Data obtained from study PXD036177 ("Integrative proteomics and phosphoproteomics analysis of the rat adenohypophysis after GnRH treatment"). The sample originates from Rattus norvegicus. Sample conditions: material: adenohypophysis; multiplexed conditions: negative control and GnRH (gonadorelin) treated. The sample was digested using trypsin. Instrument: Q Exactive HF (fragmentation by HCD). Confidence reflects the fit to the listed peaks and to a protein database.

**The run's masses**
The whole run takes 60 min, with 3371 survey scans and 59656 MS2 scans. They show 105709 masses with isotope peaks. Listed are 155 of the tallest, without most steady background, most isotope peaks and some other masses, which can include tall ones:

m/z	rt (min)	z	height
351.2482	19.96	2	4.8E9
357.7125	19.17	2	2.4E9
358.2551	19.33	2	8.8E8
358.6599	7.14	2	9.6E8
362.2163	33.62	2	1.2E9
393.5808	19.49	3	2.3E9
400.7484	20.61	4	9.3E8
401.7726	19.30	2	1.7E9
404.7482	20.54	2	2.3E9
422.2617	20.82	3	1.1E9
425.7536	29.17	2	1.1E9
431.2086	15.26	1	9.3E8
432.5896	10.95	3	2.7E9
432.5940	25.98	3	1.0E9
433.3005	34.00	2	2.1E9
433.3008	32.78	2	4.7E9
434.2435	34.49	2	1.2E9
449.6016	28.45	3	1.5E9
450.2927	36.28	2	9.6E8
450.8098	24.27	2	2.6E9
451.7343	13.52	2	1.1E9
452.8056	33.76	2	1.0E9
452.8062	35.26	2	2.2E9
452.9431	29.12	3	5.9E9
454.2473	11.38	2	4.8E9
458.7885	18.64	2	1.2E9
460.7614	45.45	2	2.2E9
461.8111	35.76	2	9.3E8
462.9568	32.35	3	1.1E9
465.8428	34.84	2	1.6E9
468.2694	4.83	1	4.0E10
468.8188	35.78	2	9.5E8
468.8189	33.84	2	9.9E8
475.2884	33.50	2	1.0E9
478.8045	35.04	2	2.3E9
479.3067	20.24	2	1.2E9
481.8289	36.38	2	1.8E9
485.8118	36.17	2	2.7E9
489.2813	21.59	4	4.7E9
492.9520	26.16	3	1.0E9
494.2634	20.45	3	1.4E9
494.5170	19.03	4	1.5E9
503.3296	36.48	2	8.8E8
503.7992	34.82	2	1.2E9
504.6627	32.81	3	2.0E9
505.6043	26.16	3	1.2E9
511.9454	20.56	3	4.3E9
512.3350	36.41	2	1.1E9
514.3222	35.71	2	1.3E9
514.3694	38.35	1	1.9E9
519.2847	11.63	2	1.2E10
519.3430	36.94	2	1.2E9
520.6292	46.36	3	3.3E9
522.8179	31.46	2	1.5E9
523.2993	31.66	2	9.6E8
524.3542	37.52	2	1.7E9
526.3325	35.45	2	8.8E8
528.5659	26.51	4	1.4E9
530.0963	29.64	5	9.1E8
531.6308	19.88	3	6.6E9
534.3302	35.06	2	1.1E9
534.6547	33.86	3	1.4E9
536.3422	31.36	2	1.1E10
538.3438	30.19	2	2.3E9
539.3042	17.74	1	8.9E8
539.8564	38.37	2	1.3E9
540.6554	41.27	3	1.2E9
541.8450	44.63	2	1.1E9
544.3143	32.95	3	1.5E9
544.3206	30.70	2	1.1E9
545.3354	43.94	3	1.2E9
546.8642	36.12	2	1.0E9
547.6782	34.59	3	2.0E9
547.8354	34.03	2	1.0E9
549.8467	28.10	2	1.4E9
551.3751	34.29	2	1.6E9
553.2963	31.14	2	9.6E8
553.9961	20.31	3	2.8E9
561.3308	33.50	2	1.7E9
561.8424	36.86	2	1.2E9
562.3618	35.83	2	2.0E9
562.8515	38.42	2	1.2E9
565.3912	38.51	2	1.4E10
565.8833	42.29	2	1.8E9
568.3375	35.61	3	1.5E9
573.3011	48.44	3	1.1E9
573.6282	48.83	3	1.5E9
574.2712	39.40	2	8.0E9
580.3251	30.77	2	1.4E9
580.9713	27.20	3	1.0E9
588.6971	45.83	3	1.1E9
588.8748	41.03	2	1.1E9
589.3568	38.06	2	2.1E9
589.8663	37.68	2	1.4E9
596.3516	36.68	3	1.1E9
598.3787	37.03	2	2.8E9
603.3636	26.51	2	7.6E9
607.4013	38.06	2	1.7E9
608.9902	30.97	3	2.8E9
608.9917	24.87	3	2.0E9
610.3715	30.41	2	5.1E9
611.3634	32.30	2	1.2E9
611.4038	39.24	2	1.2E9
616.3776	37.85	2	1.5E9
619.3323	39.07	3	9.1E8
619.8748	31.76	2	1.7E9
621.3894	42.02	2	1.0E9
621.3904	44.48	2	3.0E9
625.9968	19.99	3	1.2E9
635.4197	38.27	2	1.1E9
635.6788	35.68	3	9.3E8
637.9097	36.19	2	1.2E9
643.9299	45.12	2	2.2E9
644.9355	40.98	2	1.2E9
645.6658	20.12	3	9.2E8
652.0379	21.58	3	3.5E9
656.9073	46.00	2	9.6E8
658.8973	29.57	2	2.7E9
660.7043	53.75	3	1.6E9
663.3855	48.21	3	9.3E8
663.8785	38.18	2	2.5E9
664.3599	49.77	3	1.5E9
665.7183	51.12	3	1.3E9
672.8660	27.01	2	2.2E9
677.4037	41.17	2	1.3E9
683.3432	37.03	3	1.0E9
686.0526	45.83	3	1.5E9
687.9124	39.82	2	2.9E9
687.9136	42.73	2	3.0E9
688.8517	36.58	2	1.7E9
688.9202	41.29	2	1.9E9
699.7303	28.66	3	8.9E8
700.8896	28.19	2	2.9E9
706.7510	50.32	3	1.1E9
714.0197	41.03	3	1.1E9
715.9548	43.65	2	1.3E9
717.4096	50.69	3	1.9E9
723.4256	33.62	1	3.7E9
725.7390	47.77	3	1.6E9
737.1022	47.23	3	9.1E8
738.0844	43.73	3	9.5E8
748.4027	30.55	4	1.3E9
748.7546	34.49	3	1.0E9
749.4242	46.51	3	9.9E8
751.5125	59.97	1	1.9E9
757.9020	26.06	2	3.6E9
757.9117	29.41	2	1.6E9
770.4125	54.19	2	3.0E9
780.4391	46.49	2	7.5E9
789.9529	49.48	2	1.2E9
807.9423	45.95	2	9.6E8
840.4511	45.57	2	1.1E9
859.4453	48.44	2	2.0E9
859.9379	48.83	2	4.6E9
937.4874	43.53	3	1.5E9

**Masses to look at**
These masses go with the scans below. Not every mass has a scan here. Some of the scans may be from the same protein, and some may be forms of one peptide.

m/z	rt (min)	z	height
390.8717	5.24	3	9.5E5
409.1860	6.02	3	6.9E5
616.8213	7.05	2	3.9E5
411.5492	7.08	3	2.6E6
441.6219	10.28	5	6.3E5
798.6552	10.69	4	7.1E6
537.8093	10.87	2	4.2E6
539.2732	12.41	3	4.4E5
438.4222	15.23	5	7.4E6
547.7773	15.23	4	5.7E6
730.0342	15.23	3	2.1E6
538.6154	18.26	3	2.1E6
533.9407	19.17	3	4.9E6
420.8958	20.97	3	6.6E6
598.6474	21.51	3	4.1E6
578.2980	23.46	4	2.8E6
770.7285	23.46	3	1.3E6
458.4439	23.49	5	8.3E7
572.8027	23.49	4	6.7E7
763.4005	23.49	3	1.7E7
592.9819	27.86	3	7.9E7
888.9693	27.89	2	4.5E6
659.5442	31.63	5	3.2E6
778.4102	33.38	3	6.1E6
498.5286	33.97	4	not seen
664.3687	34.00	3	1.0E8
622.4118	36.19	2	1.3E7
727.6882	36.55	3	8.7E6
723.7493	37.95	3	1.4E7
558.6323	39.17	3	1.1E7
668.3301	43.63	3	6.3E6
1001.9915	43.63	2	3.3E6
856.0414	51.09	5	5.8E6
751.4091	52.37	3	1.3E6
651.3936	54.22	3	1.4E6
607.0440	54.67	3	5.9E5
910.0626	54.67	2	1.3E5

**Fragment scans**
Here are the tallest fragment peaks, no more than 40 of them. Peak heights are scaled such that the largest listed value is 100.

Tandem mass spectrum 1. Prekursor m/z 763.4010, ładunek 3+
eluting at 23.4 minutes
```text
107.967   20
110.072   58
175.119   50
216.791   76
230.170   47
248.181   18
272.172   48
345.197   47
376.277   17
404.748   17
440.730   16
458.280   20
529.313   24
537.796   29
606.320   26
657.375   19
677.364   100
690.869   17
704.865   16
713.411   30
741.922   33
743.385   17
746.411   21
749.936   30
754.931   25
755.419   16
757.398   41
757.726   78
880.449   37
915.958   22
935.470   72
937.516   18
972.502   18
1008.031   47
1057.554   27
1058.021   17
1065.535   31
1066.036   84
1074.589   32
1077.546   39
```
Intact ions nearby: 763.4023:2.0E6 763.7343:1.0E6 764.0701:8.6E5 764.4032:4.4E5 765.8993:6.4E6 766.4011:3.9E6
Assigned peaks: {"y(1) +R": 175.119, "y(4) 2+ +EFK[+229.1629]": 404.748, "y(5) +E": 937.516, "y(6) +H": 1074.589, "y(6) 2+": 537.796, "y(7) 2+ +H": 606.320, "y(9) 2+ +AA": 677.364, "y(12) 2+ +QYD": 880.449, "y(13) 2+ +A": 915.958, "y(14) 2+ +L": 972.502, "b(1) +[+229.1629]-D": 345.197, "b(2) +L": 458.280, "b(3) +A": 529.313, "b(4) +Q": 657.375, "b(6) +YD": 935.470, "b(8) +AA": 1077.546, "b(14) 2+": 1057.554, "p-H2O 3+": 757.398, "p-NH3 3+": 757.726, "imm(H)": 110.072, "cleaved tag": 230.170}
Best match: [+229.1629]-DLAQYDAAHHEEFK[+229.1629]R - confident
From: Nucleobindin-1 (Nucb1, Q63083)

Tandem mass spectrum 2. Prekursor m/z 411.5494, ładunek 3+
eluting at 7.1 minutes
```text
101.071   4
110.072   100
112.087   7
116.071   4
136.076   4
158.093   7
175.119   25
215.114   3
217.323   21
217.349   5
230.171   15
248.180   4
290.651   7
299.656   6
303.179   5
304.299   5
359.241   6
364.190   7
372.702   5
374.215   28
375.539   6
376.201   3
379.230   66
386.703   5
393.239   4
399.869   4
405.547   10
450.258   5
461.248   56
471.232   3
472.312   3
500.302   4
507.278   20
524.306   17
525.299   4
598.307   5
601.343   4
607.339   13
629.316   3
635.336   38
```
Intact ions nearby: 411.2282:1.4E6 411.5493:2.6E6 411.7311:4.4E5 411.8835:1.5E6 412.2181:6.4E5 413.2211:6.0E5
Assigned peaks: {"y(1) +R": 175.119, "y(3) +AG": 303.179, "y(4) +A": 374.215, "y(5) +S": 461.248, "y(6) +H": 598.307, "y(6) 2+": 299.656, "b(1) +[+229.1629]-Y": 393.239, "b(2) +G": 450.258, "b(3) +G": 507.278, "b(4) +Q": 635.336, "b(5) 2+ +H": 386.703, "y(1)-NH3": 158.093, "y(2)-NH3": 215.114, "y(6)-H2O 2+": 290.651, "a(4)": 607.339, "p-H2O 3+": 405.547, "imm(Q)": 101.071, "imm(H)": 110.072, "imm(R-NH3)": 112.087, "imm(Y)": 136.076, "cleaved tag": 230.171}
Best match: [+229.1629]-YGGQHSAAGR - confident
From: FRY like transcription coactivator (Fryl, D3ZQY4)

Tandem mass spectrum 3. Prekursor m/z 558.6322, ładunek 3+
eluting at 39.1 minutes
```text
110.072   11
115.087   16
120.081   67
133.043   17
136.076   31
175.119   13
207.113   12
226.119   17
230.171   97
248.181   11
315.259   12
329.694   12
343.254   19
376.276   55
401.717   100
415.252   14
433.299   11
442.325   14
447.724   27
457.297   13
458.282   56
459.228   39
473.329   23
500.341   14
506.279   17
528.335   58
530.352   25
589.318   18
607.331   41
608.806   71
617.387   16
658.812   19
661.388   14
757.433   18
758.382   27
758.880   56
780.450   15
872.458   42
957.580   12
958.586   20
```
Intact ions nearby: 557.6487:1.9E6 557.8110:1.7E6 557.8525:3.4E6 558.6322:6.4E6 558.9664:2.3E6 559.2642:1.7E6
Assigned peaks: {"y(1) +K[+229.1629]": 376.276, "y(2) +G": 433.299, "y(4) +PS": 617.387, "y(5) +Y": 780.450, "y(6) 2+ +D[+21.9819]": 459.228, "y(9) 2+ +LGE": 608.806, "b(1) +[+229.1629]-L": 343.254, "b(2) +D": 458.282, "b(5) +LGE": 757.433, "a(1)": 315.259, "imm(Y)": 136.076, "cleaved tag": 230.171}
Best match: [+229.1629]-LDLGEDYPSGK[+229.1629] with a sodium ion in place of a proton (+21.982 Da) (unlocalised) - fairly confident
From: ATP-dependent RNA helicase DHX15 (Dhx15, A0A8I5ZT94)

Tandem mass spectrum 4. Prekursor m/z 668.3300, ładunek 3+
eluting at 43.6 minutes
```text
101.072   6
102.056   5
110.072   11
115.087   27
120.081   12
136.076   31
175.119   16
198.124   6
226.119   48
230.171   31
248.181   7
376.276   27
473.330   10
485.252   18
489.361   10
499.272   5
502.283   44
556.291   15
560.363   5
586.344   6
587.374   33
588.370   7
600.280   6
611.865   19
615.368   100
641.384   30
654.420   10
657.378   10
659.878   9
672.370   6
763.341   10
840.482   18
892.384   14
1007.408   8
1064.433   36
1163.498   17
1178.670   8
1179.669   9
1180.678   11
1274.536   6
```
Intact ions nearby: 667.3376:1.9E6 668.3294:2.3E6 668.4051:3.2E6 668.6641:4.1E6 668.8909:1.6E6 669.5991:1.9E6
Assigned peaks: {"y(1) +R": 175.119, "y(3) +FY": 485.252, "y(4) +D": 600.280, "y(5) +Y": 763.341, "y(6) +E": 892.384, "y(7) +D": 1007.408, "y(8) +G": 1064.433, "y(9) +V": 1163.498, "b(4)": 502.283, "b(5) +L": 615.368, "b(7) +PQ": 840.482, "y(10)-NH3": 1274.536, "a(5)": 587.374, "int(PQ-CO)": 198.124, "int(PQ)": 226.119, "imm(Q)": 101.072, "imm(E)": 102.056, "imm(F)": 120.081, "imm(Y)": 136.076, "cleaved tag": 230.171}
Best match: [+229.1629]-ASGGLPQVGDEYDFYR - confident
From: Exosome complex component 10 (Exosc10, D4A1X2)

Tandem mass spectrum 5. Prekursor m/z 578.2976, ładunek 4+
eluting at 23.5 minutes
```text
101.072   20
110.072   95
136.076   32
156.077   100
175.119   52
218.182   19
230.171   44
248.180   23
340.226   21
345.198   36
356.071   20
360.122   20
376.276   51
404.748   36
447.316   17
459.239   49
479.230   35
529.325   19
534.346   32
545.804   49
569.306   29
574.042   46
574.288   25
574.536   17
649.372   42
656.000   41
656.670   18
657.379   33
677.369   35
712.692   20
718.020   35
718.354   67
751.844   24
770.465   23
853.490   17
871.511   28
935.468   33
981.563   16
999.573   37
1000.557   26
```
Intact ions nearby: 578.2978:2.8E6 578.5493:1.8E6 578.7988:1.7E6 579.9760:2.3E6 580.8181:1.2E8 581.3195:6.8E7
Against scan 1, the neutral mass is about 21.98 Da heavier. The peaks in common include scan 1's b(1), b(3), b(4), y(1), y(4) 2+ and y(9) 2+.
Assigned peaks: {"y(1) +R": 175.119, "y(3) 2+ +FK[+229.1629]": 340.226, "y(4) 2+ +E": 404.748, "y(9) 2+": 677.369, "y(14) 3+": 656.000, "b(1) +[+229.1629]-D": 345.198, "b(3) +LA": 529.325, "b(4) +Q": 657.379, "b(11) 2+": 751.844, "b(14) 3+ +EFK[+229.1629]": 712.692, "p-NH3 4+": 574.042, "imm(Q)": 101.072, "imm(H)": 110.072, "imm(Y)": 136.076, "cleaved tag": 230.171, "p-NH3 4+ 13C": 574.288, "p-NH3 4+ 13C2": 574.536}
Best match: [+229.1629]-DLAQYDAAHHEEFK[+229.1629]R and a sodium ion in place of a proton (+21.982 Da), position not fixed by the fragments - fairly confident
From: Nucleobindin-1 (Nucb1, Q63083)

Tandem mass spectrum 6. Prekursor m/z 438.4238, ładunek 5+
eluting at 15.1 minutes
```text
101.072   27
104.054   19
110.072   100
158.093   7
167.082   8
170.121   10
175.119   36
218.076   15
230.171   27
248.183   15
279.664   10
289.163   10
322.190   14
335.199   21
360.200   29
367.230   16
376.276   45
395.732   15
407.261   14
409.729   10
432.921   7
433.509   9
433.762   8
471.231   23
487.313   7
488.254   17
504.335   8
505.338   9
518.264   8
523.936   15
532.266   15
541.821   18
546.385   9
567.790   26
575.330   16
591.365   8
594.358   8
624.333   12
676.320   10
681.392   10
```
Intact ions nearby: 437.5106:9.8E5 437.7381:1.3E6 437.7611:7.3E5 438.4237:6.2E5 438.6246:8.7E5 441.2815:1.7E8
Assigned peaks: {"y(1) +R": 175.119, "y(2) +N": 289.163, "y(3) +A": 360.200, "y(4) +Q": 488.254, "y(6) +GM": 676.320, "b(1) +[+229.1629]-H": 367.230, "b(3) +LN": 594.358, "b(4) +S": 681.392, "b(5) 2+ +H": 409.729, "b(7) 2+ +MN": 532.266, "b(8) 2+ +A": 567.790, "b(9) 2+ +L": 624.333, "b(12) 3+ +HQG": 523.936, "y(1)-NH3": 158.093, "int(ALH)": 322.190, "imm(Q)": 101.072, "imm(M)": 104.054, "imm(H)": 110.072, "cleaved tag": 230.171}
Best match: [+229.1629]-HLNSHMNALHQGMQANR - confident
From: Glucose-6-phosphate 1-dehydrogenase (G6pdx, P05370)

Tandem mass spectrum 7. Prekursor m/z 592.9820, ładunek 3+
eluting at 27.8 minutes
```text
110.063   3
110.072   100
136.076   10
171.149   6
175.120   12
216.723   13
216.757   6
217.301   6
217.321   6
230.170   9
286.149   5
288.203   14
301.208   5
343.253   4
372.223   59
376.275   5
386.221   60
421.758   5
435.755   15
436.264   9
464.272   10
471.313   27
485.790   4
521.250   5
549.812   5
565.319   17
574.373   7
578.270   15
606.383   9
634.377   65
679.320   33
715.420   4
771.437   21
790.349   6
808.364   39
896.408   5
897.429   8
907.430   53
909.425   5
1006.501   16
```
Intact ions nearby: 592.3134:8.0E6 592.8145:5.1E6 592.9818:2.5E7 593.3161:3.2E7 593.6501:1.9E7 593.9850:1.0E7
Assigned peaks: {"y(1) +R": 175.120, "y(5)": 521.250, "y(6) +G": 578.270, "y(7) +T": 679.320, "y(8) +E": 808.364, "y(9) +V": 907.430, "y(10) +V": 1006.501, "b(1) +[+229.1629]-I": 343.253, "b(2) +Q": 471.313, "b(3) +Y": 634.377, "b(4) +H": 771.437, "b(4) 2+": 386.221, "b(5) 2+ +V": 435.755, "b(7) 2+ +VE": 549.812, "y(3)-NH3": 286.149, "y(8)-H2O": 790.349, "a(3)": 606.383, "imm(H)": 110.072, "imm(Y)": 136.076, "cleaved tag": 230.170}
Best match: [+229.1629]-IQYHVVETGSMGAR - confident
From: Transmembrane 9 superfamily member 2 (Tm9sf2, Q66HG5)

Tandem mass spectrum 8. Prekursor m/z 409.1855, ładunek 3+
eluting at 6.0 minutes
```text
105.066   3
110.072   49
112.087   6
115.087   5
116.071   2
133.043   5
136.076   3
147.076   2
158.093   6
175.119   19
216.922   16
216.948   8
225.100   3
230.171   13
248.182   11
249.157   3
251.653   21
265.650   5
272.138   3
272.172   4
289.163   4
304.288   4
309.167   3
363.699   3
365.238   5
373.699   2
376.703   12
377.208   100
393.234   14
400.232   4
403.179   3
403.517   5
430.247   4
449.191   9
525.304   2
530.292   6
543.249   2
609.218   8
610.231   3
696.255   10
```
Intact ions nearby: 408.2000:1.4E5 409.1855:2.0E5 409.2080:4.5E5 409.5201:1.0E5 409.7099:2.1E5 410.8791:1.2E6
Assigned peaks: {"y(1) +R": 175.119, "y(2) +N": 289.163, "y(3) +C[+57.0215]": 449.191, "y(3) 2+": 225.100, "y(4) +C[+57.0215]": 609.218, "y(5) +S": 696.255, "b(1) +[+229.1629]-Y": 393.234, "b(2) +H": 530.292, "b(2) 2+": 265.650, "b(3) 2+ +S": 309.167, "y(1)-NH3": 158.093, "y(2)-NH3": 272.138, "a(1)": 365.238, "p-H2O 3+": 403.179, "imm(H)": 110.072, "imm(R-NH3)": 112.087, "imm(C(cam))": 133.043, "imm(Y)": 136.076, "cleaved tag": 230.171}
Best match: [+229.1629]-YHSC[+57.0215]C[+57.0215]NR - confident
From: Nucleolar complex protein 4 homolog (Noc4l, Q5I0I8)

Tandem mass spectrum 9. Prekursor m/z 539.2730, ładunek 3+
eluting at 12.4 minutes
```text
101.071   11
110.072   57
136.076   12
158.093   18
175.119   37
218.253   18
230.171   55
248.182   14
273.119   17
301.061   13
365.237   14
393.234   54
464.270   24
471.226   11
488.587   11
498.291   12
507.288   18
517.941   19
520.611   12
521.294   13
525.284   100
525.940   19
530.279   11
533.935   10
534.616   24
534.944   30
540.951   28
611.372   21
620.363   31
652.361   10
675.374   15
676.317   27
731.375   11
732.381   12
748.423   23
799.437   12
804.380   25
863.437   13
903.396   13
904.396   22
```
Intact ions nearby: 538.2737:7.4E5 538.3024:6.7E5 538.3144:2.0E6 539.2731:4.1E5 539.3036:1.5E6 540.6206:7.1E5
Assigned peaks: {"y(1) +R": 175.119, "y(6)": 676.317, "y(7) +Q": 804.380, "y(8) 2+ +H": 471.226, "b(4)": 675.374, "y(1)-NH3": 158.093, "b(3)-CH4SO": 498.291, "b(4)-CH4SO": 611.372, "p-CH4SO 3+": 517.941, "imm(Q)": 101.071, "imm(H)": 110.072, "cleaved tag": 230.171}
Best match: [+229.1629]-M[+15.9949]NALHQGMQANR - tentative
From: Glucose-6-phosphate 1-dehydrogenase (G6pdx, P05370), if the peptide is right

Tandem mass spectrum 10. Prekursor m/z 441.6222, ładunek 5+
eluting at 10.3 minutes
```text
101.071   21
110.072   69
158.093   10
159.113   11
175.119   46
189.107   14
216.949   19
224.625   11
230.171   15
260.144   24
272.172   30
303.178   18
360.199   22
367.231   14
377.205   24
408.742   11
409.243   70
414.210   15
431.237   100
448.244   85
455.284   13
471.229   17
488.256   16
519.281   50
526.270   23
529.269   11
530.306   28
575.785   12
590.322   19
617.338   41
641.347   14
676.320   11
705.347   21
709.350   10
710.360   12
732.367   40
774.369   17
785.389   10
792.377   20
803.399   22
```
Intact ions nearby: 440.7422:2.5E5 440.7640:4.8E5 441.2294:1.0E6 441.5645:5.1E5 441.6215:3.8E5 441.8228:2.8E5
Relative to scan 6, the neutral mass is about 15.99 Da heavier. Shared peaks include scan 6's b(1), y(1), y(3), y(4) and y(6). Moved by the same mass, divided by the ion's charge: scan 6's b(8) 2+ to 575.785, b(12) 3+ to 529.269.
Assigned peaks: {"y(1) +R": 175.119, "y(3) +AN": 360.199, "y(4) +Q": 488.256, "y(6) +GM": 676.320, "y(8) 2+ +HQ": 471.229, "b(1) +[+229.1629]-H": 367.231, "b(8) 2+": 575.785, "b(12) 3+": 529.269, "y(1)-NH3": 158.093, "imm(Q)": 101.071, "imm(H)": 110.072, "cleaved tag": 230.171}
Best match: [+229.1629]-HLNSHM[+15.9949]NALHQGMQANR - confident
From: Glucose-6-phosphate 1-dehydrogenase (G6pdx, P05370)

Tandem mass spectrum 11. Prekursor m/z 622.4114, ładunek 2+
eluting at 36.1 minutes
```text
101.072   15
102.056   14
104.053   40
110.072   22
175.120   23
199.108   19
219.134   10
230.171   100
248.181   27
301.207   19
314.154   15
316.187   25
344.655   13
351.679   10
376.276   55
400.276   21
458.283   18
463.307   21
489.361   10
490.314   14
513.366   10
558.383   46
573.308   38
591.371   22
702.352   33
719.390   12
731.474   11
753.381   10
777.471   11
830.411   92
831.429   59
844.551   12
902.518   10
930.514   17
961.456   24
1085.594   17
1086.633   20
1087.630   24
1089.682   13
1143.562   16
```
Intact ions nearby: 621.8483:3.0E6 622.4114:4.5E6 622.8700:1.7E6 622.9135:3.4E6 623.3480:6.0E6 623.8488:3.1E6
Assigned peaks: {"y(1) +K[+229.1629]": 376.276, "y(2) +L": 489.361, "y(5) +LQN": 844.551, "b(1) +[+229.1629]-A": 301.207, "b(2) +V": 400.276, "b(3) +L": 513.366, "imm(Q)": 101.072, "cleaved tag": 230.171}
Best match: [+229.1629]-AVLQNLK[+229.1629] - fairly confident
From: Tyrosine-protein phosphatase non-receptor type 23 (Ptpn23, O88902)

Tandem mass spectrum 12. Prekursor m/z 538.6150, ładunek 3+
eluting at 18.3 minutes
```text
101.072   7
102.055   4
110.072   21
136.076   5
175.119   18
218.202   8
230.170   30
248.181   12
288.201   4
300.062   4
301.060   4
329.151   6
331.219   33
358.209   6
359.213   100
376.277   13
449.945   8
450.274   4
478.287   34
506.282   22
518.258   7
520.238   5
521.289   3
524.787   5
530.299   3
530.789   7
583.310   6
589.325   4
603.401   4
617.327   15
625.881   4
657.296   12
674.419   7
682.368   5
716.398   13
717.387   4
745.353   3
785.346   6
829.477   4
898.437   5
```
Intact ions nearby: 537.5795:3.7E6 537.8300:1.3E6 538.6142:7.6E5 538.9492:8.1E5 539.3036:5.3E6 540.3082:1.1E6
Assigned peaks: {"y(1) +R": 175.119, "y(4) +ESE": 520.238, "y(5) +H": 657.296, "y(5) 2+": 329.151, "y(6) +Q": 785.346, "y(7) +L": 898.437, "b(3) +[+229.1629]-AC[+57.0215]G": 518.258, "b(4) +V": 617.327, "b(5) +V": 716.398, "b(6) +L": 829.477, "imm(Q)": 101.072, "imm(E)": 102.055, "imm(H)": 110.072, "cleaved tag": 230.170}
Best match: [+229.1629]-AC[+57.0215]GVVLQHESER - confident
From: Zinc finger, matrin-type 1 (Zmat1, A0ABK0KYD7)

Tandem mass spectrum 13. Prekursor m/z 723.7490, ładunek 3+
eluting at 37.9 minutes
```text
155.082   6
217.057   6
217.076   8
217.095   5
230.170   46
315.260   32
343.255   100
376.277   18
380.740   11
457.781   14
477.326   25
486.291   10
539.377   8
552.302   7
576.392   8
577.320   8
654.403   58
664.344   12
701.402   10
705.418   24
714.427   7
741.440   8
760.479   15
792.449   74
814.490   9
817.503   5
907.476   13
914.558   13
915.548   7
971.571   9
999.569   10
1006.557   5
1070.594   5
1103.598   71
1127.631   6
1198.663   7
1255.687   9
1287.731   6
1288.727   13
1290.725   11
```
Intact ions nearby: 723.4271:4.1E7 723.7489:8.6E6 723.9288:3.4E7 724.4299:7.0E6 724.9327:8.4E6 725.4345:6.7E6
Assigned peaks: {"y(1) +K[+229.1629]": 376.277, "y(2) +T": 477.326, "y(3) +V": 576.392, "y(5) +PS": 760.479, "y(5) 2+": 380.740, "y(6) +G": 817.503, "y(7) +P": 914.558, "y(7) 2+": 457.781, "y(8) +G": 971.571, "y(8) 2+": 486.291, "b(1) +[+229.1629]-L": 343.255, "b(4) +QET": 701.402, "b(5) +L": 814.490, "b(7) +GQ": 999.569, "b(8) +A": 1070.594, "b(9) +G": 1127.631, "b(10) +A": 1198.663, "b(11) +G": 1255.687, "y(11)-NH3 2+": 577.320, "a(1)": 315.260, "int(GP)": 155.082, "cleaved tag": 230.170}
Best match: [+229.1629]-LQETLGQAGAGPGPSVTK[+229.1629] - confident
From: Tyrosine-protein phosphatase non-receptor type 23 (Ptpn23, O88902)

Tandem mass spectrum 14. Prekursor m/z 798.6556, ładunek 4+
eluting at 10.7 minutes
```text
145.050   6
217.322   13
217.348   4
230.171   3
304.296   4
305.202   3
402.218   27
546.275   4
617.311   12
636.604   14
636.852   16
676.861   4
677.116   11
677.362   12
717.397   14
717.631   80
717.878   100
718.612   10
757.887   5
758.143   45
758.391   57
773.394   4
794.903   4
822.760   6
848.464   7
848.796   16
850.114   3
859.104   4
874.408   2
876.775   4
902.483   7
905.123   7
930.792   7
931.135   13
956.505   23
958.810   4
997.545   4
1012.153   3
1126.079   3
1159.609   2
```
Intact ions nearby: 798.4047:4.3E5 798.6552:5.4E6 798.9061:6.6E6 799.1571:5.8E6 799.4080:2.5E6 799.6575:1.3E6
Assigned peaks: -
Best match: none found

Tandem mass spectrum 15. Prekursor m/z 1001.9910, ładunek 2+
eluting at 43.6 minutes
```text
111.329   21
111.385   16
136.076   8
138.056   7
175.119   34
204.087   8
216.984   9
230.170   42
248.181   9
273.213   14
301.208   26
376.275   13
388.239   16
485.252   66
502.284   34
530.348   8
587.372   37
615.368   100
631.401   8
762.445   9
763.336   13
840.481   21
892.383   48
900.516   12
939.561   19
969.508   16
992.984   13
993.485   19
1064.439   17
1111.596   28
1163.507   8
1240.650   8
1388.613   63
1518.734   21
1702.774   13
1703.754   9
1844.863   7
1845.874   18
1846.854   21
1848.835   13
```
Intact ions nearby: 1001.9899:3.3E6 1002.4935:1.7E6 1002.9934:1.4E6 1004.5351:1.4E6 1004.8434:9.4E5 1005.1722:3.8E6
The same neutral mass as scan 4, in a different charge state and at about the same time. The peaks in common include scan 4's b(5), b(7), y(1), y(3), y(5), y(6), y(8) and y(9).
Assigned peaks: {"y(1) +R": 175.119, "y(3) +FY": 485.252, "y(5) +YD": 763.336, "y(6) +E": 892.383, "y(8) +GD": 1064.439, "y(9) +V": 1163.507, "y(11) +PQ": 1388.613, "y(15)": 1702.774, "b(1) +[+229.1629]-A": 301.208, "b(2) +S": 388.239, "b(4) +GG": 502.284, "b(5) +L": 615.368, "b(7) +PQ": 840.481, "b(10) +VGD": 1111.596, "b(11) +E": 1240.650, "b(13) +YD": 1518.734, "a(1)": 273.213, "a(5)": 587.372, "p-H2O 2+": 992.984, "p-NH3 2+": 993.485, "imm(Y)": 136.076, "cleaved tag": 230.170}
Best match: [+229.1629]-ASGGLPQVGDEYDFYR - confident
From: Exosome complex component 10 (Exosc10, D4A1X2)

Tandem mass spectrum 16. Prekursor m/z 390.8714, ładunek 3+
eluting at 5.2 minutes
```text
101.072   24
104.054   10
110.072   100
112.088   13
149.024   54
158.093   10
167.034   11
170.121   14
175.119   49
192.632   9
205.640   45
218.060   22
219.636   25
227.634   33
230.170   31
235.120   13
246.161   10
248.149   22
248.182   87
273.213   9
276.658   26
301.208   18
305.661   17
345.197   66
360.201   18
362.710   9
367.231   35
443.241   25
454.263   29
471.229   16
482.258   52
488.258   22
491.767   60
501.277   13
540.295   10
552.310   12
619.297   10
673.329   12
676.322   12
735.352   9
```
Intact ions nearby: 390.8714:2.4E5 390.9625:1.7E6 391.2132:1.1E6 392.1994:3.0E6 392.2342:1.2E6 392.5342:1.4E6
Against scan 6, the neutral mass is about 1017.49 Da lighter. Shared peaks include scan 6's b(1), y(1), y(3), y(4) and y(6).
Assigned peaks: {"y(1) +R": 175.119, "y(3) +AN": 360.201, "y(4) +Q": 488.258, "y(5) +M": 619.297, "y(6) +G": 676.322, "b(1) +[+229.1629]-H": 367.231, "b(2) 2+ +Q": 248.149, "b(3) +G": 552.310, "b(3) 2+": 276.658, "y(1)-NH3": 158.093, "y(4)-NH3": 471.229, "imm(Q)": 101.072, "imm(M)": 104.054, "imm(H)": 110.072, "imm(R-NH3)": 112.088, "cleaved tag": 230.170}
Best match: [+229.1629]-HQGMQANR - confident
From: Glucose-6-phosphate 1-dehydrogenase (G6pdx, P05370)

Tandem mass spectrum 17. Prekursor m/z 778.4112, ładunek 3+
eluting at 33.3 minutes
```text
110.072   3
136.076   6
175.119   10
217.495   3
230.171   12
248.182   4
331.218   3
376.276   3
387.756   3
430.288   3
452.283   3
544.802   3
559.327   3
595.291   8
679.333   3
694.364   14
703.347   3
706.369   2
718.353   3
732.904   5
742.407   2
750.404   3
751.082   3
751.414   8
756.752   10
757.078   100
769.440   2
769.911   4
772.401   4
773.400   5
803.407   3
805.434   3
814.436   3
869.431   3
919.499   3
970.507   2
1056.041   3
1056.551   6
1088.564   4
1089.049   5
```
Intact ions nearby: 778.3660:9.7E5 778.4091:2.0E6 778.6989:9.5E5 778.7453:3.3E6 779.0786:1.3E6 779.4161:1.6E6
Assigned peaks: {"y(1) +R": 175.119, "y(4) 2+ +ELK[+229.1629]": 387.756, "y(5) 2+ +E": 452.283, "y(10) 2+": 732.904, "y(11) 2+ +Y": 814.436, "b(1) +[+229.1629]-T": 331.218, "b(2) +V": 430.288, "b(3) +E": 559.327, "b(4) +M[+15.9949]": 706.369, "b(5) +Y": 869.431, "y(11)-H2O 2+": 805.434, "p-CH4SO 3+": 757.078, "p-H2O 3+": 772.401, "imm(Y)": 136.076, "cleaved tag": 230.171}
Best match: [+229.1629]-TVEM[+15.9949]YPAYTEEELK[+229.1629]R - confident
From: Nucleobindin-1 (Nucb1, Q63083)

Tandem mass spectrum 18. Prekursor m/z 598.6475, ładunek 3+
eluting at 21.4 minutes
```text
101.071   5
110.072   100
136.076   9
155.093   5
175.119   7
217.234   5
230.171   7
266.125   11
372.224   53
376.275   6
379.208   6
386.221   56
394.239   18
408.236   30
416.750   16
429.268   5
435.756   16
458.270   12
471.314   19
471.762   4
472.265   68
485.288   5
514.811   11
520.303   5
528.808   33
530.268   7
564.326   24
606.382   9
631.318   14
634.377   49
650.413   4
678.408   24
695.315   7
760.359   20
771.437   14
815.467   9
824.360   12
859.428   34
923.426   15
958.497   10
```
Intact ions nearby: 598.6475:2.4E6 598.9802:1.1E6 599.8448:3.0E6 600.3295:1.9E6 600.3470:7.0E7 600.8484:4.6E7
Assigned peaks: {"y(1) +R": 175.119, "y(7)": 695.315, "y(8) +E": 824.360, "y(9) +V": 923.426, "b(2) +[+229.1629]-IQ": 471.314, "b(3) +Y": 634.377, "b(4) +H": 771.437, "b(4) 2+": 386.221, "b(5) 2+ +V": 435.756, "b(6) 2+ +V": 485.288, "y(6)-CH4SO": 530.268, "y(7)-CH4SO": 631.318, "y(8)-CH4SO": 760.359, "y(9)-CH4SO": 859.428, "y(10)-CH4SO": 958.497, "a(3)": 606.382, "imm(Q)": 101.071, "imm(H)": 110.072, "imm(Y)": 136.076, "cleaved tag": 230.171}
Best match: [+229.1629]-IQYHVVETGSM[+15.9949]GAR picked at isotope +1 - confident
From: Transmembrane 9 superfamily member 2 (Tm9sf2, Q66HG5)

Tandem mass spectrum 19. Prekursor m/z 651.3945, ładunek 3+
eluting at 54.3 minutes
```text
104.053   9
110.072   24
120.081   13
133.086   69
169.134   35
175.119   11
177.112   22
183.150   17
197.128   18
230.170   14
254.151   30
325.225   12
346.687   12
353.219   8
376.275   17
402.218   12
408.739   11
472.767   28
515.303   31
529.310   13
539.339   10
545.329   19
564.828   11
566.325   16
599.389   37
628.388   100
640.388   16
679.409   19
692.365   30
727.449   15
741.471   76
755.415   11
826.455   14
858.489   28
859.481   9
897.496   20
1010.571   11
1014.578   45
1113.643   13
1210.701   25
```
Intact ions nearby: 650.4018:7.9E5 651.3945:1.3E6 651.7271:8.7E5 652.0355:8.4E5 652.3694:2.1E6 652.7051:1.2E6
Assigned peaks: {"y(1) +R": 175.119, "y(5)": 599.389, "y(6) +Q": 727.449, "y(7) +M": 858.489, "y(9) +GV": 1014.578, "y(10) +V": 1113.643, "y(11) +P": 1210.701, "b(2) +[+229.1629]-GD": 402.218, "b(3) +L": 515.303, "b(4) +L": 628.388, "b(5) +I": 741.471, "int(PV-CO)": 169.134, "int(PV)": 197.128, "int(PVG)": 254.151, "int(PVGV)": 353.219, "imm(M)": 104.053, "cleaved tag": 230.170}
Best match: [+229.1629]-GDLLIPVGVMQPLTLR picked at isotope +1 - confident
From: Plexin-A3 (Plxna3, D3ZPX4)

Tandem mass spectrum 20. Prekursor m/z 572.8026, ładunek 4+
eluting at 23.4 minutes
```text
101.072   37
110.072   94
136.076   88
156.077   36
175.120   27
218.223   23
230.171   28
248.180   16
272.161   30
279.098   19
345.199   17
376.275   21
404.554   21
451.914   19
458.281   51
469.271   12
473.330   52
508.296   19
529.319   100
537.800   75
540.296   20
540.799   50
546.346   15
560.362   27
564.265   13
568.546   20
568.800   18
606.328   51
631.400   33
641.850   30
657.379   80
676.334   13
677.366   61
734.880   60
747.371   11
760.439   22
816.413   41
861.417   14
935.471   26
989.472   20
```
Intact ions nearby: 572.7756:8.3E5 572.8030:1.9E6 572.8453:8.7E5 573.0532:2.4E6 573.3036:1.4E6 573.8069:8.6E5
Same neutral mass as scan 1, at another charge and at about the same time. Recurring here: scan 1's b(2), b(3), b(4), b(6), y(1), y(6) 2+, y(7) 2+ and y(9) 2+.
Assigned peaks: {"y(1) +R": 175.120, "y(5) 2+": 469.271, "y(6) 2+ +H": 537.800, "y(7) 2+ +H": 606.328, "y(7) 3+": 404.554, "y(8) 2+ +A": 641.850, "y(9) 2+ +A": 677.366, "y(9) 3+": 451.914, "y(10) 2+ +D": 734.880, "y(11) 2+ +Y": 816.413, "b(1) +[+229.1629]-D": 345.199, "b(2) +L": 458.281, "b(3) +A": 529.319, "b(4) +Q": 657.379, "b(6) +YD": 935.471, "b(10) 2+": 676.334, "b(7)-NH3": 989.472, "p-NH3 4+": 568.546, "int(YD)": 279.098, "imm(Q)": 101.072, "imm(H)": 110.072, "imm(Y)": 136.076, "cleaved tag": 230.171, "p-NH3 4+ 13C": 568.800}
Best match: [+229.1629]-DLAQYDAAHHEEFK[+229.1629]R - confident
From: Nucleobindin-1 (Nucb1, Q63083)

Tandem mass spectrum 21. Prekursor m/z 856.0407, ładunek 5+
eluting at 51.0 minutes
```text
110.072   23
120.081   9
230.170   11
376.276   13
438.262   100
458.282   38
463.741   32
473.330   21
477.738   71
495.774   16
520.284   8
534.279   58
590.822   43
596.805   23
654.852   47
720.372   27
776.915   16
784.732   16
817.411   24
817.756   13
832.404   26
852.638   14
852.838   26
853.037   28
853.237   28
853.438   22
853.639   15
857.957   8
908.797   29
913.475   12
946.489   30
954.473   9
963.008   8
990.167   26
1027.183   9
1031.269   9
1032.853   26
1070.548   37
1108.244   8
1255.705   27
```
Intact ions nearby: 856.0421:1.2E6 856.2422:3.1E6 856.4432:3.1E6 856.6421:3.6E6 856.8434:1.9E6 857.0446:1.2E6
Assigned peaks: {"y(1) +K[+229.1629]": 376.276, "y(5) 2+": 438.262, "y(6) 2+ +D": 495.774, "y(8) 2+ +SD": 596.805, "y(13) 2+": 832.404, "y(17) 3+": 784.732, "y(18) 3+ +V": 817.756, "y(20) 3+ +C[+57.0215]L": 908.797, "y(21) 3+ +L": 946.489, "y(22) 3+ +M": 990.167, "y(23) 3+ +Q": 1032.853, "y(24) 3+ +L": 1070.548, "y(25) 3+ +L": 1108.244, "b(5)": 817.411, "b(6) +H": 954.473, "b(6) 2+": 477.738, "b(7) 2+ +L": 534.279, "b(8) 2+ +L": 590.822, "b(9) 2+ +Q": 654.852, "b(10) 2+ +M": 720.372, "b(11) 2+ +L": 776.915, "b(13) 2+ +C[+57.0215]L": 913.475, "b(14) 2+ +V": 963.008, "p-NH3 5+": 852.638, "imm(H)": 110.072, "cleaved tag": 230.170, "p-NH3 5+ 13C": 852.838, "p-NH3 5+ 13C2": 853.037, "p-NH3 5+ 13C3": 853.237}
Best match: [+229.1629]-DVMQNHLLQMLC[+57.0215]LVAMEK[+229.1629]PASTDSDDVRDEK[+229.1629] - fairly confident
From: Glucose-6-phosphate 1-dehydrogenase (G6pdx, P05370)

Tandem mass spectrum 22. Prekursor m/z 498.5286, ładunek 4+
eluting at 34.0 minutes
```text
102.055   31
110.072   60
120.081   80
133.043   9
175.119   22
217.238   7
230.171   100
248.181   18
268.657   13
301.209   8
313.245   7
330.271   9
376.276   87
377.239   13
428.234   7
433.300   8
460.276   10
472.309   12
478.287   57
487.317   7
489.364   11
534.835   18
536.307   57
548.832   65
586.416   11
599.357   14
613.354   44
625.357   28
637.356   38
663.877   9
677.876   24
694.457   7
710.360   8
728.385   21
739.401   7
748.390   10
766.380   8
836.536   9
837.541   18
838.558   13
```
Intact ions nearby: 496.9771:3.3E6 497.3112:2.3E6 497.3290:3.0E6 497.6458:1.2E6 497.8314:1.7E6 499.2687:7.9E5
Assigned peaks: {"y(1) +K[+229.1629]": 376.276, "y(2) +C[+57.0215]": 536.307, "y(2) 2+": 268.657, "y(3) +T": 637.356, "b(1) +[+229.1629]-F": 377.239, "b(2) +T": 478.287, "b(3) +F": 625.357, "b(4) +N": 739.401, "b(5) 2+ +K[+229.1629]": 548.832, "b(6) 2+ +E": 613.354, "b(7) 2+ +E": 677.876, "y(4)-H2O": 748.390, "b(2)-H2O": 460.276, "int(NK[+229.1629])": 472.309, "imm(E)": 102.055, "imm(F)": 120.081, "imm(C(cam))": 133.043, "cleaved tag": 230.171}
Best match: [+229.1629]-FTFNK[+229.1629]EETC[+57.0215]K[+229.1629] - confident
From: Transmembrane 9 superfamily member 2 (Tm9sf2, Q66HG5)

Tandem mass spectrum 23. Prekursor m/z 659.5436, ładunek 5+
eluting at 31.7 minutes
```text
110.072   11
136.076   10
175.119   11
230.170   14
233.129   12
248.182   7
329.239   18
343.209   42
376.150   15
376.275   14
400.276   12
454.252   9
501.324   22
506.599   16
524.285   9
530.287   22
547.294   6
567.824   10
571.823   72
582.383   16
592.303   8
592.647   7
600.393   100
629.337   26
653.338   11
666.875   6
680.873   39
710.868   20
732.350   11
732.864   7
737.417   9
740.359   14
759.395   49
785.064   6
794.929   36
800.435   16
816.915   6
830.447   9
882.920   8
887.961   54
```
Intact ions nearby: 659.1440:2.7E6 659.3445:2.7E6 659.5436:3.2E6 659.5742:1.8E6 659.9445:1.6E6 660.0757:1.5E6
Assigned peaks: {"y(1) +R": 175.119, "y(3) +PA": 343.209, "y(8) 2+": 571.823, "y(9) 2+ +D": 629.337, "y(10) 2+ +Y": 710.868, "y(11) 2+ +P": 759.395, "y(11) 3+": 506.599, "y(12) 2+ +D": 816.915, "b(1) +[+229.1629]-V": 329.239, "b(8) 2+": 567.824, "b(10) 2+ +PE": 680.873, "b(10) 3+": 454.252, "b(11) 2+ +L": 737.417, "b(12) 2+ +D": 794.929, "b(12) 3+": 530.287, "b(13) 2+ +A": 830.447, "b(14) 2+ +D": 887.961, "int(DPY)": 376.150, "int(PTEK[+229.1629]D)": 800.435, "imm(H)": 110.072, "imm(Y)": 136.076, "cleaved tag": 230.170}
Best match: [+229.1629]-VMVHRPQGPELDADPYDPTEK[+229.1629]DPAR picked at isotope +2 - confident
From: Nucleolar complex protein 4 homolog (Noc4l, Q5I0I8)

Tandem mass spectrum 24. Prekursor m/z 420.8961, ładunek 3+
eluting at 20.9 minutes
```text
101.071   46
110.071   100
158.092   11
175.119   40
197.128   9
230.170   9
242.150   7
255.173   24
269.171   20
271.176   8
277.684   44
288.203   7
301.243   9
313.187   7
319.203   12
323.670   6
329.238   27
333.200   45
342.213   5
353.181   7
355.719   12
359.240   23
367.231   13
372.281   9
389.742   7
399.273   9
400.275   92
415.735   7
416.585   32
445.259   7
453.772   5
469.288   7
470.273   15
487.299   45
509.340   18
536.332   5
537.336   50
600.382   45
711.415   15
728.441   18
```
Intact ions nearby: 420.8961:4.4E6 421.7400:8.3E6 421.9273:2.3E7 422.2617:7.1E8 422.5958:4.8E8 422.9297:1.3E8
Assigned peaks: -
Best match: unassigned

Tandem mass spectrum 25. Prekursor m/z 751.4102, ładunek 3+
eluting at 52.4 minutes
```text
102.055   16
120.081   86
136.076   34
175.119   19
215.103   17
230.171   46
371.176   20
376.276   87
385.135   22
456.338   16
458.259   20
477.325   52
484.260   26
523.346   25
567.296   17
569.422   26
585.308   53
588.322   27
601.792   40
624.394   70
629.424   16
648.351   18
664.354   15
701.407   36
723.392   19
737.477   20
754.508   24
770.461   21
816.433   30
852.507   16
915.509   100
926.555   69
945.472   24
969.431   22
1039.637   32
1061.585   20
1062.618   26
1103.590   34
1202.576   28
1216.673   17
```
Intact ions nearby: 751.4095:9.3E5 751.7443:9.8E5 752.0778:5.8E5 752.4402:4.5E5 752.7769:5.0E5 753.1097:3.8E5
Assigned peaks: {"y(1) +K[+229.1629]": 376.276, "y(2) +T": 477.325, "y(3) +F": 624.394, "y(4) +L": 737.477, "b(4)": 588.322, "b(5) +L": 701.407, "b(6) +D": 816.433, "b(7) +E": 945.472, "b(9) +QE": 1202.576, "imm(E)": 102.055, "imm(F)": 120.081, "cleaved tag": 230.171}
Best match: [+229.1629]-SDGVLDEQELEALFTK[+229.1629] - confident
From: Nucleobindin-1 (Nucb1, Q63083)

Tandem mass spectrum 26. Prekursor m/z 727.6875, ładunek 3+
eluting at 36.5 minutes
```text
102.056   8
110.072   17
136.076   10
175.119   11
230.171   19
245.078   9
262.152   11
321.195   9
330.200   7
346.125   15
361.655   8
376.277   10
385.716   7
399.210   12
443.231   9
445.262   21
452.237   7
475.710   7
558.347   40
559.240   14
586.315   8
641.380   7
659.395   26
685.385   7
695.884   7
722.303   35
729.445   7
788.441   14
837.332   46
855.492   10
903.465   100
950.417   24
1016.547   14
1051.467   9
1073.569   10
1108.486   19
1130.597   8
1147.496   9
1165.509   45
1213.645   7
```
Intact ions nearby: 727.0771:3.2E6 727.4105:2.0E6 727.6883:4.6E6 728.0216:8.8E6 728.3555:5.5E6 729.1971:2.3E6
Assigned peaks: {"y(1) +R": 175.119, "y(2) +S": 262.152, "y(3) +H": 399.210, "y(4) +C[+57.0215]": 559.240, "y(5) +Y": 722.303, "y(5) 2+": 361.655, "y(6) +D": 837.332, "y(7) +L": 950.417, "y(7) 2+": 475.710, "y(8) +T": 1051.467, "y(9) +G": 1108.486, "y(10) +G": 1165.509, "b(2) +[+229.1629]-SQ": 445.262, "b(3) +L": 558.347, "b(4) +T": 659.395, "b(5) +E": 788.441, "b(6) +D": 903.465, "b(7) +L": 1016.547, "b(8) +G": 1073.569, "b(9) +G": 1130.597, "y(10)-H2O": 1147.496, "b(4)-H2O": 641.380, "int(ED)": 245.078, "int(TED)": 346.125, "imm(E)": 102.056, "imm(H)": 110.072, "imm(Y)": 136.076, "cleaved tag": 230.171}
Best match: [+229.1629]-SQLTEDLGGTLDYC[+57.0215]HSR - confident
From: Guanine nucleotide exchange factor DBS (Mcf2l, Q63406)

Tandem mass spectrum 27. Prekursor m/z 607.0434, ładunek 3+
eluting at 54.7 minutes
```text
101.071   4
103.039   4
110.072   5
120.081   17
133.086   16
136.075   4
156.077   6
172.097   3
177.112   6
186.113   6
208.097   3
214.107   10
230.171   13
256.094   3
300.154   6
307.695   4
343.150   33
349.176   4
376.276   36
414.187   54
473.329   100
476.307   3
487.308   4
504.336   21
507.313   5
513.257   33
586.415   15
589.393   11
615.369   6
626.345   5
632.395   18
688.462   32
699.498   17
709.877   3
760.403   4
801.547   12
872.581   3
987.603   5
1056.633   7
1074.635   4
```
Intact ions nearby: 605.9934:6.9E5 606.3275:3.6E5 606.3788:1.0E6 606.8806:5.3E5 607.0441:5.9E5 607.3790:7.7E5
Assigned peaks: {"y(1) +K[+229.1629]": 376.276, "y(2) +Q": 504.336, "y(3) +Q": 632.395, "b(2) +[+229.1629]-VF": 476.307, "b(3) +L": 589.393, "b(4) +V": 688.462, "b(5) +I": 801.547, "b(6) +A": 872.581, "b(7) +D": 987.603, "b(8) +S": 1074.635, "y(2)-NH3": 487.308, "y(3)-NH3": 615.369, "b(8)-H2O": 1056.633, "int(IAD)": 300.154, "imm(Q)": 101.071, "imm(F)": 120.081, "cleaved tag": 230.171}
Best match: [+229.1629]-VFLVIADSLQQK[+229.1629] - confident
From: FRY like transcription coactivator (Fryl, D3ZQY4)

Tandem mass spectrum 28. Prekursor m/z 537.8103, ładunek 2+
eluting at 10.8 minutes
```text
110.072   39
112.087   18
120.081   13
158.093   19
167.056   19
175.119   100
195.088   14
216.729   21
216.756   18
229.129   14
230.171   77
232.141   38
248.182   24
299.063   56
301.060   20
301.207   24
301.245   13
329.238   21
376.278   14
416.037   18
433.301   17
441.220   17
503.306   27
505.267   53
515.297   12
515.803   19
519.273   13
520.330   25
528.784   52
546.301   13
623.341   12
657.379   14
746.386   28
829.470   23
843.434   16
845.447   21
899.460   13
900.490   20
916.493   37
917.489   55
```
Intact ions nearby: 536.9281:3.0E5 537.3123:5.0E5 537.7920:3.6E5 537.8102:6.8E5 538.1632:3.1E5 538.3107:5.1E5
Assigned peaks: {"y(1) +R": 175.119, "y(5)": 546.301, "y(7) +AE": 746.386, "b(1) +[+229.1629]-V": 329.238, "b(4) +AEQ": 657.379, "b(6) +TA": 829.470, "b(7) +A": 900.490, "y(1)-NH3": 158.093, "y(2)-NH3": 229.129, "a(1)": 301.245, "imm(R-NH3)": 112.087, "cleaved tag": 230.171}
Best match: [+229.1629]-VAEQTAAR - confident
From: Exosome complex component 10 (Exosc10, D4A1X2)

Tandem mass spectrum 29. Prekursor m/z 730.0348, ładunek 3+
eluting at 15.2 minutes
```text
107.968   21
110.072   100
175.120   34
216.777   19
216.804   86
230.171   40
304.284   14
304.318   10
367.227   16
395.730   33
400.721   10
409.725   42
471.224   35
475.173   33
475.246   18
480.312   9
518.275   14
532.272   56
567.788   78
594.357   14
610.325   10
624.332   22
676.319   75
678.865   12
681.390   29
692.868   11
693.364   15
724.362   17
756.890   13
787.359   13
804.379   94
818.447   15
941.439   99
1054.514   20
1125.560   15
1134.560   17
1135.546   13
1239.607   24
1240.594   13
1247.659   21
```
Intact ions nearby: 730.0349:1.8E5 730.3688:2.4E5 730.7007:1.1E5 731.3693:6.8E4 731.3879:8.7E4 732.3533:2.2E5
The same neutral mass as scan 6, at another charge and at about the same time. Shared peaks include that scan's b(3), b(4), b(5) 2+, b(7) 2+, b(8) 2+, b(9) 2+, y(1) and y(6).
Assigned peaks: {"y(1) +R": 175.120, "y(6)": 676.319, "y(7) +Q": 804.379, "y(8) +H": 941.439, "y(8) 2+": 471.224, "y(9) +L": 1054.514, "y(10) +A": 1125.560, "y(11) +N": 1239.607, "b(1) +[+229.1629]-H": 367.227, "b(2) +L": 480.312, "b(3) +N": 594.357, "b(4) +S": 681.390, "b(5) +H": 818.447, "b(5) 2+": 409.725, "b(6) 2+ +M": 475.246, "b(7) 2+ +N": 532.272, "b(8) +A": 1134.560, "b(8) 2+": 567.788, "b(9) +L": 1247.659, "b(9) 2+": 624.332, "b(10) 2+ +H": 692.868, "b(11) 2+ +Q": 756.890, "y(7)-NH3": 787.359, "b(5)-H2O 2+": 400.721, "p-NH3 3+": 724.362, "imm(H)": 110.072, "cleaved tag": 230.171, "b(10) 2+ 13C": 693.364}
Best match: [+229.1629]-HLNSHMNALHQGMQANR - confident
From: Glucose-6-phosphate 1-dehydrogenase (G6pdx, P05370)

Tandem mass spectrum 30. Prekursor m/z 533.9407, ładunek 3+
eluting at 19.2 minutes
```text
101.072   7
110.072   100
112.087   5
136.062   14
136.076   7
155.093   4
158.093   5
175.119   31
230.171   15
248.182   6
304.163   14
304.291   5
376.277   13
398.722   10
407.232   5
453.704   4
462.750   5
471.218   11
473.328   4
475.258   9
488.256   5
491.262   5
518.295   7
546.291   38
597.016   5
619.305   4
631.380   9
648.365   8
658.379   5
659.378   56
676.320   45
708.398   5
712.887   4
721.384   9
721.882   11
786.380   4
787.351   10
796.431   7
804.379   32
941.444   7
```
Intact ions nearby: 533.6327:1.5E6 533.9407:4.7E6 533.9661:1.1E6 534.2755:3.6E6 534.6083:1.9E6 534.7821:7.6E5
Against scan 16, the neutral mass is about 429.21 Da heavier. Recurring here: that scan's y(1), y(4), y(5) and y(6). Shifted by that mass, divided by the ion's charge: that scan's b(1) to 796.431 (b(5) here), b(2) 2+ to 462.750 (b(6) 2+ here), b(3) 2+ to 491.262 (b(7) 2+ here).
Assigned peaks: {"y(1) +R": 175.119, "y(4) +QAN": 488.256, "y(5) +M": 619.305, "y(6) +G": 676.320, "y(7) +Q": 804.379, "y(8) +H": 941.444, "y(8) 2+": 471.218, "b(2) +[+229.1629]-MN": 475.258, "b(3) +A": 546.291, "b(4) +L": 659.378, "b(5) +H": 796.431, "b(5) 2+": 398.722, "b(6) 2+ +Q": 462.750, "b(7) 2+ +G": 491.262, "y(1)-NH3": 158.093, "y(7)-NH3": 787.351, "a(3)": 518.295, "a(4)": 631.380, "imm(Q)": 101.072, "imm(H)": 110.072, "imm(R-NH3)": 112.087, "cleaved tag": 230.171}
Best match: [+229.1629]-MNALHQGMQANR - confident
From: Glucose-6-phosphate 1-dehydrogenase (G6pdx, P05370)

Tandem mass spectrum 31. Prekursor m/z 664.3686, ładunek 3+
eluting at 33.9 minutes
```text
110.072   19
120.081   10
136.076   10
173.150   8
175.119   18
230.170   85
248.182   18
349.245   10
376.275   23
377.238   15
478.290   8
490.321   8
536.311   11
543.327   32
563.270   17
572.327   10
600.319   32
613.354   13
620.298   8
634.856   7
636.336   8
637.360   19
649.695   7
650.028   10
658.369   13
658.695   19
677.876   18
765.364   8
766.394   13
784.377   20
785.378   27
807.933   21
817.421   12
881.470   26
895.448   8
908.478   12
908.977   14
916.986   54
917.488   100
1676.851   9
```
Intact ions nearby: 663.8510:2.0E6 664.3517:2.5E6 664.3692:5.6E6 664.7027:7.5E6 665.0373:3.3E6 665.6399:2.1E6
The same neutral mass as scan 22, at another charge and at about the same time. Shared peaks include that scan's b(1), b(2), b(6) 2+, b(7) 2+, y(1), y(2) and y(3).
Assigned peaks: {"y(1) +K[+229.1629]": 376.275, "y(2) +C[+57.0215]": 536.311, "y(3) +T": 637.360, "y(4) +E": 766.394, "y(5) +E": 895.448, "y(9) 2+": 807.933, "b(1) +[+229.1629]-F": 377.238, "b(2) +T": 478.290, "b(6) 2+": 613.354, "b(7) 2+ +E": 677.876, "a(1)": 349.245, "p-H2O 3+": 658.369, "p-NH3 3+": 658.695, "imm(F)": 120.081, "cleaved tag": 230.170}
Best match: [+229.1629]-FTFNK[+229.1629]EETC[+57.0215]K[+229.1629] - confident
From: Transmembrane 9 superfamily member 2 (Tm9sf2, Q66HG5)

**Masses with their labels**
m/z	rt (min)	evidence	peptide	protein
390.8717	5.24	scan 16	[+229.1629]-HQGMQANR	G6pdx
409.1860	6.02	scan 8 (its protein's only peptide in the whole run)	[+229.1629]-YHSC[+57.0215]C[+57.0215]NR	Noc4l (rests on one peptide)
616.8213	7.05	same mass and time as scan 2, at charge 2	[+229.1629]-YGGQHSAAGR	Fryl
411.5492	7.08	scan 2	[+229.1629]-YGGQHSAAGR	Fryl
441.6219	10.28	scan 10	[+229.1629]-HLNSHM[+15.9949]NALHQGMQANR	G6pdx
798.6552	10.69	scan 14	unknown	-
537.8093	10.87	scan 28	[+229.1629]-VAEQTAAR	Exosc10
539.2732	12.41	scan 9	[+229.1629]-M[+15.9949]NALHQGMQANR (uncertain)	G6pdx, if the peptide is right
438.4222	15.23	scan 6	[+229.1629]-HLNSHMNALHQGMQANR	G6pdx
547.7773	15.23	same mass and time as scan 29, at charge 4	[+229.1629]-HLNSHMNALHQGMQANR	G6pdx
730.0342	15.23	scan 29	[+229.1629]-HLNSHMNALHQGMQANR	G6pdx
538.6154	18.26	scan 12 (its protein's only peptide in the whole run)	[+229.1629]-AC[+57.0215]GVVLQHESER	Zmat1 (rests on one peptide)
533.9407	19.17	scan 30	[+229.1629]-MNALHQGMQANR	G6pdx
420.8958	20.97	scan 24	unknown	-
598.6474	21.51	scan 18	[+229.1629]-IQYHVVETGSM[+15.9949]GAR picked at isotope +1	Tm9sf2
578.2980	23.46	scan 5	[+229.1629]-DLAQYDAAHHEEFK[+229.1629]R with a sodium ion in place of a proton (+21.982 Da); the site is not settled	Nucb1
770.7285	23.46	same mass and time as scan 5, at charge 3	[+229.1629]-DLAQYDAAHHEEFK[+229.1629]R, carrying a sodium ion in place of a proton (+21.982 Da) at an undetermined site	Nucb1
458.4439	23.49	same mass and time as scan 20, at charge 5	[+229.1629]-DLAQYDAAHHEEFK[+229.1629]R	Nucb1
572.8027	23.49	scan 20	[+229.1629]-DLAQYDAAHHEEFK[+229.1629]R	Nucb1
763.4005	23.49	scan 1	[+229.1629]-DLAQYDAAHHEEFK[+229.1629]R	Nucb1
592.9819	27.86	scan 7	[+229.1629]-IQYHVVETGSMGAR	Tm9sf2
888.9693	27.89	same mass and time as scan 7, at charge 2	[+229.1629]-IQYHVVETGSMGAR	Tm9sf2
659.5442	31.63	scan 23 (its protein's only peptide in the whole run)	[+229.1629]-VMVHRPQGPELDADPYDPTEK[+229.1629]DPAR picked at isotope +2	Noc4l (rests on one peptide)
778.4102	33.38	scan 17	[+229.1629]-TVEM[+15.9949]YPAYTEEELK[+229.1629]R	Nucb1
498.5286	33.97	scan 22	[+229.1629]-FTFNK[+229.1629]EETC[+57.0215]K[+229.1629]	Tm9sf2
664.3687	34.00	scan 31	[+229.1629]-FTFNK[+229.1629]EETC[+57.0215]K[+229.1629]	Tm9sf2
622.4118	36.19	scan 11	[+229.1629]-AVLQNLK[+229.1629]	Ptpn23
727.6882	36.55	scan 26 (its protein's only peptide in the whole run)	[+229.1629]-SQLTEDLGGTLDYC[+57.0215]HSR	Mcf2l (rests on one peptide)
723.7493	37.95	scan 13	[+229.1629]-LQETLGQAGAGPGPSVTK[+229.1629]	Ptpn23
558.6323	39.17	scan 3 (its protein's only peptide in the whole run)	[+229.1629]-LDLGEDYPSGK[+229.1629] with a sodium ion in place of a proton (+21.982 Da) (unlocalised)	Dhx15 (rests on one peptide)
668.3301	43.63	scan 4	[+229.1629]-ASGGLPQVGDEYDFYR	Exosc10
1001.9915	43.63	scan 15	[+229.1629]-ASGGLPQVGDEYDFYR	Exosc10
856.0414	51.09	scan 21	[+229.1629]-DVMQNHLLQMLC[+57.0215]LVAMEK[+229.1629]PASTDSDDVRDEK[+229.1629]	G6pdx
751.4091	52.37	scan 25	[+229.1629]-SDGVLDEQELEALFTK[+229.1629]	Nucb1
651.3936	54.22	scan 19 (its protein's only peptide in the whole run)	[+229.1629]-GDLLIPVGVMQPLTLR picked at isotope +1	Plxna3 (rests on one peptide)
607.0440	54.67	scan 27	[+229.1629]-VFLVIADSLQQK[+229.1629]	Fryl
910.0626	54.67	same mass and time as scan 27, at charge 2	[+229.1629]-VFLVIADSLQQK[+229.1629]	Fryl

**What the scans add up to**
- Scans 1, 5, 17, 20 and 25: 3 peptides of Nucleobindin-1 (Nucb1, Q63083). These scans cover residues 163-177, 255-270 and 334-348 of its 459 residues.
- Scans 2 and 27: 2 peptides of FRY like transcription coactivator (Fryl, D3ZQY4). These scans cover residues 566-577 and 2421-2430 of its 3118 residues.
- Scans 4, 15 and 28: 2 peptides of Exosome complex component 10 (Exosc10, D4A1X2). These scans cover residues 49-64 and 742-749 of its 885 residues.
- Scans 6, 10, 16, 21, 29 and 30: 4 peptides of Glucose-6-phosphate 1-dehydrogenase (G6pdx, P05370). These scans cover residues 120-136 and 258-288 of its 515 residues. Scan 9 may belong here too.
- Scans 7, 18, 22 and 31: 2 peptides of Transmembrane 9 superfamily member 2 (Tm9sf2, Q66HG5). These scans cover residues 112-121 and 216-229 of its 663 residues.
- Scans 8 and 23: 2 peptides of Nucleolar complex protein 4 homolog (Noc4l, Q5I0I8). These scans cover residues 96-102 and 403-427 of its 516 residues.
- Scans 11 and 13: 2 peptides of Tyrosine-protein phosphatase non-receptor type 23 (Ptpn23, O88902). These scans cover residues 298-315 and 378-384 of its 1499 residues.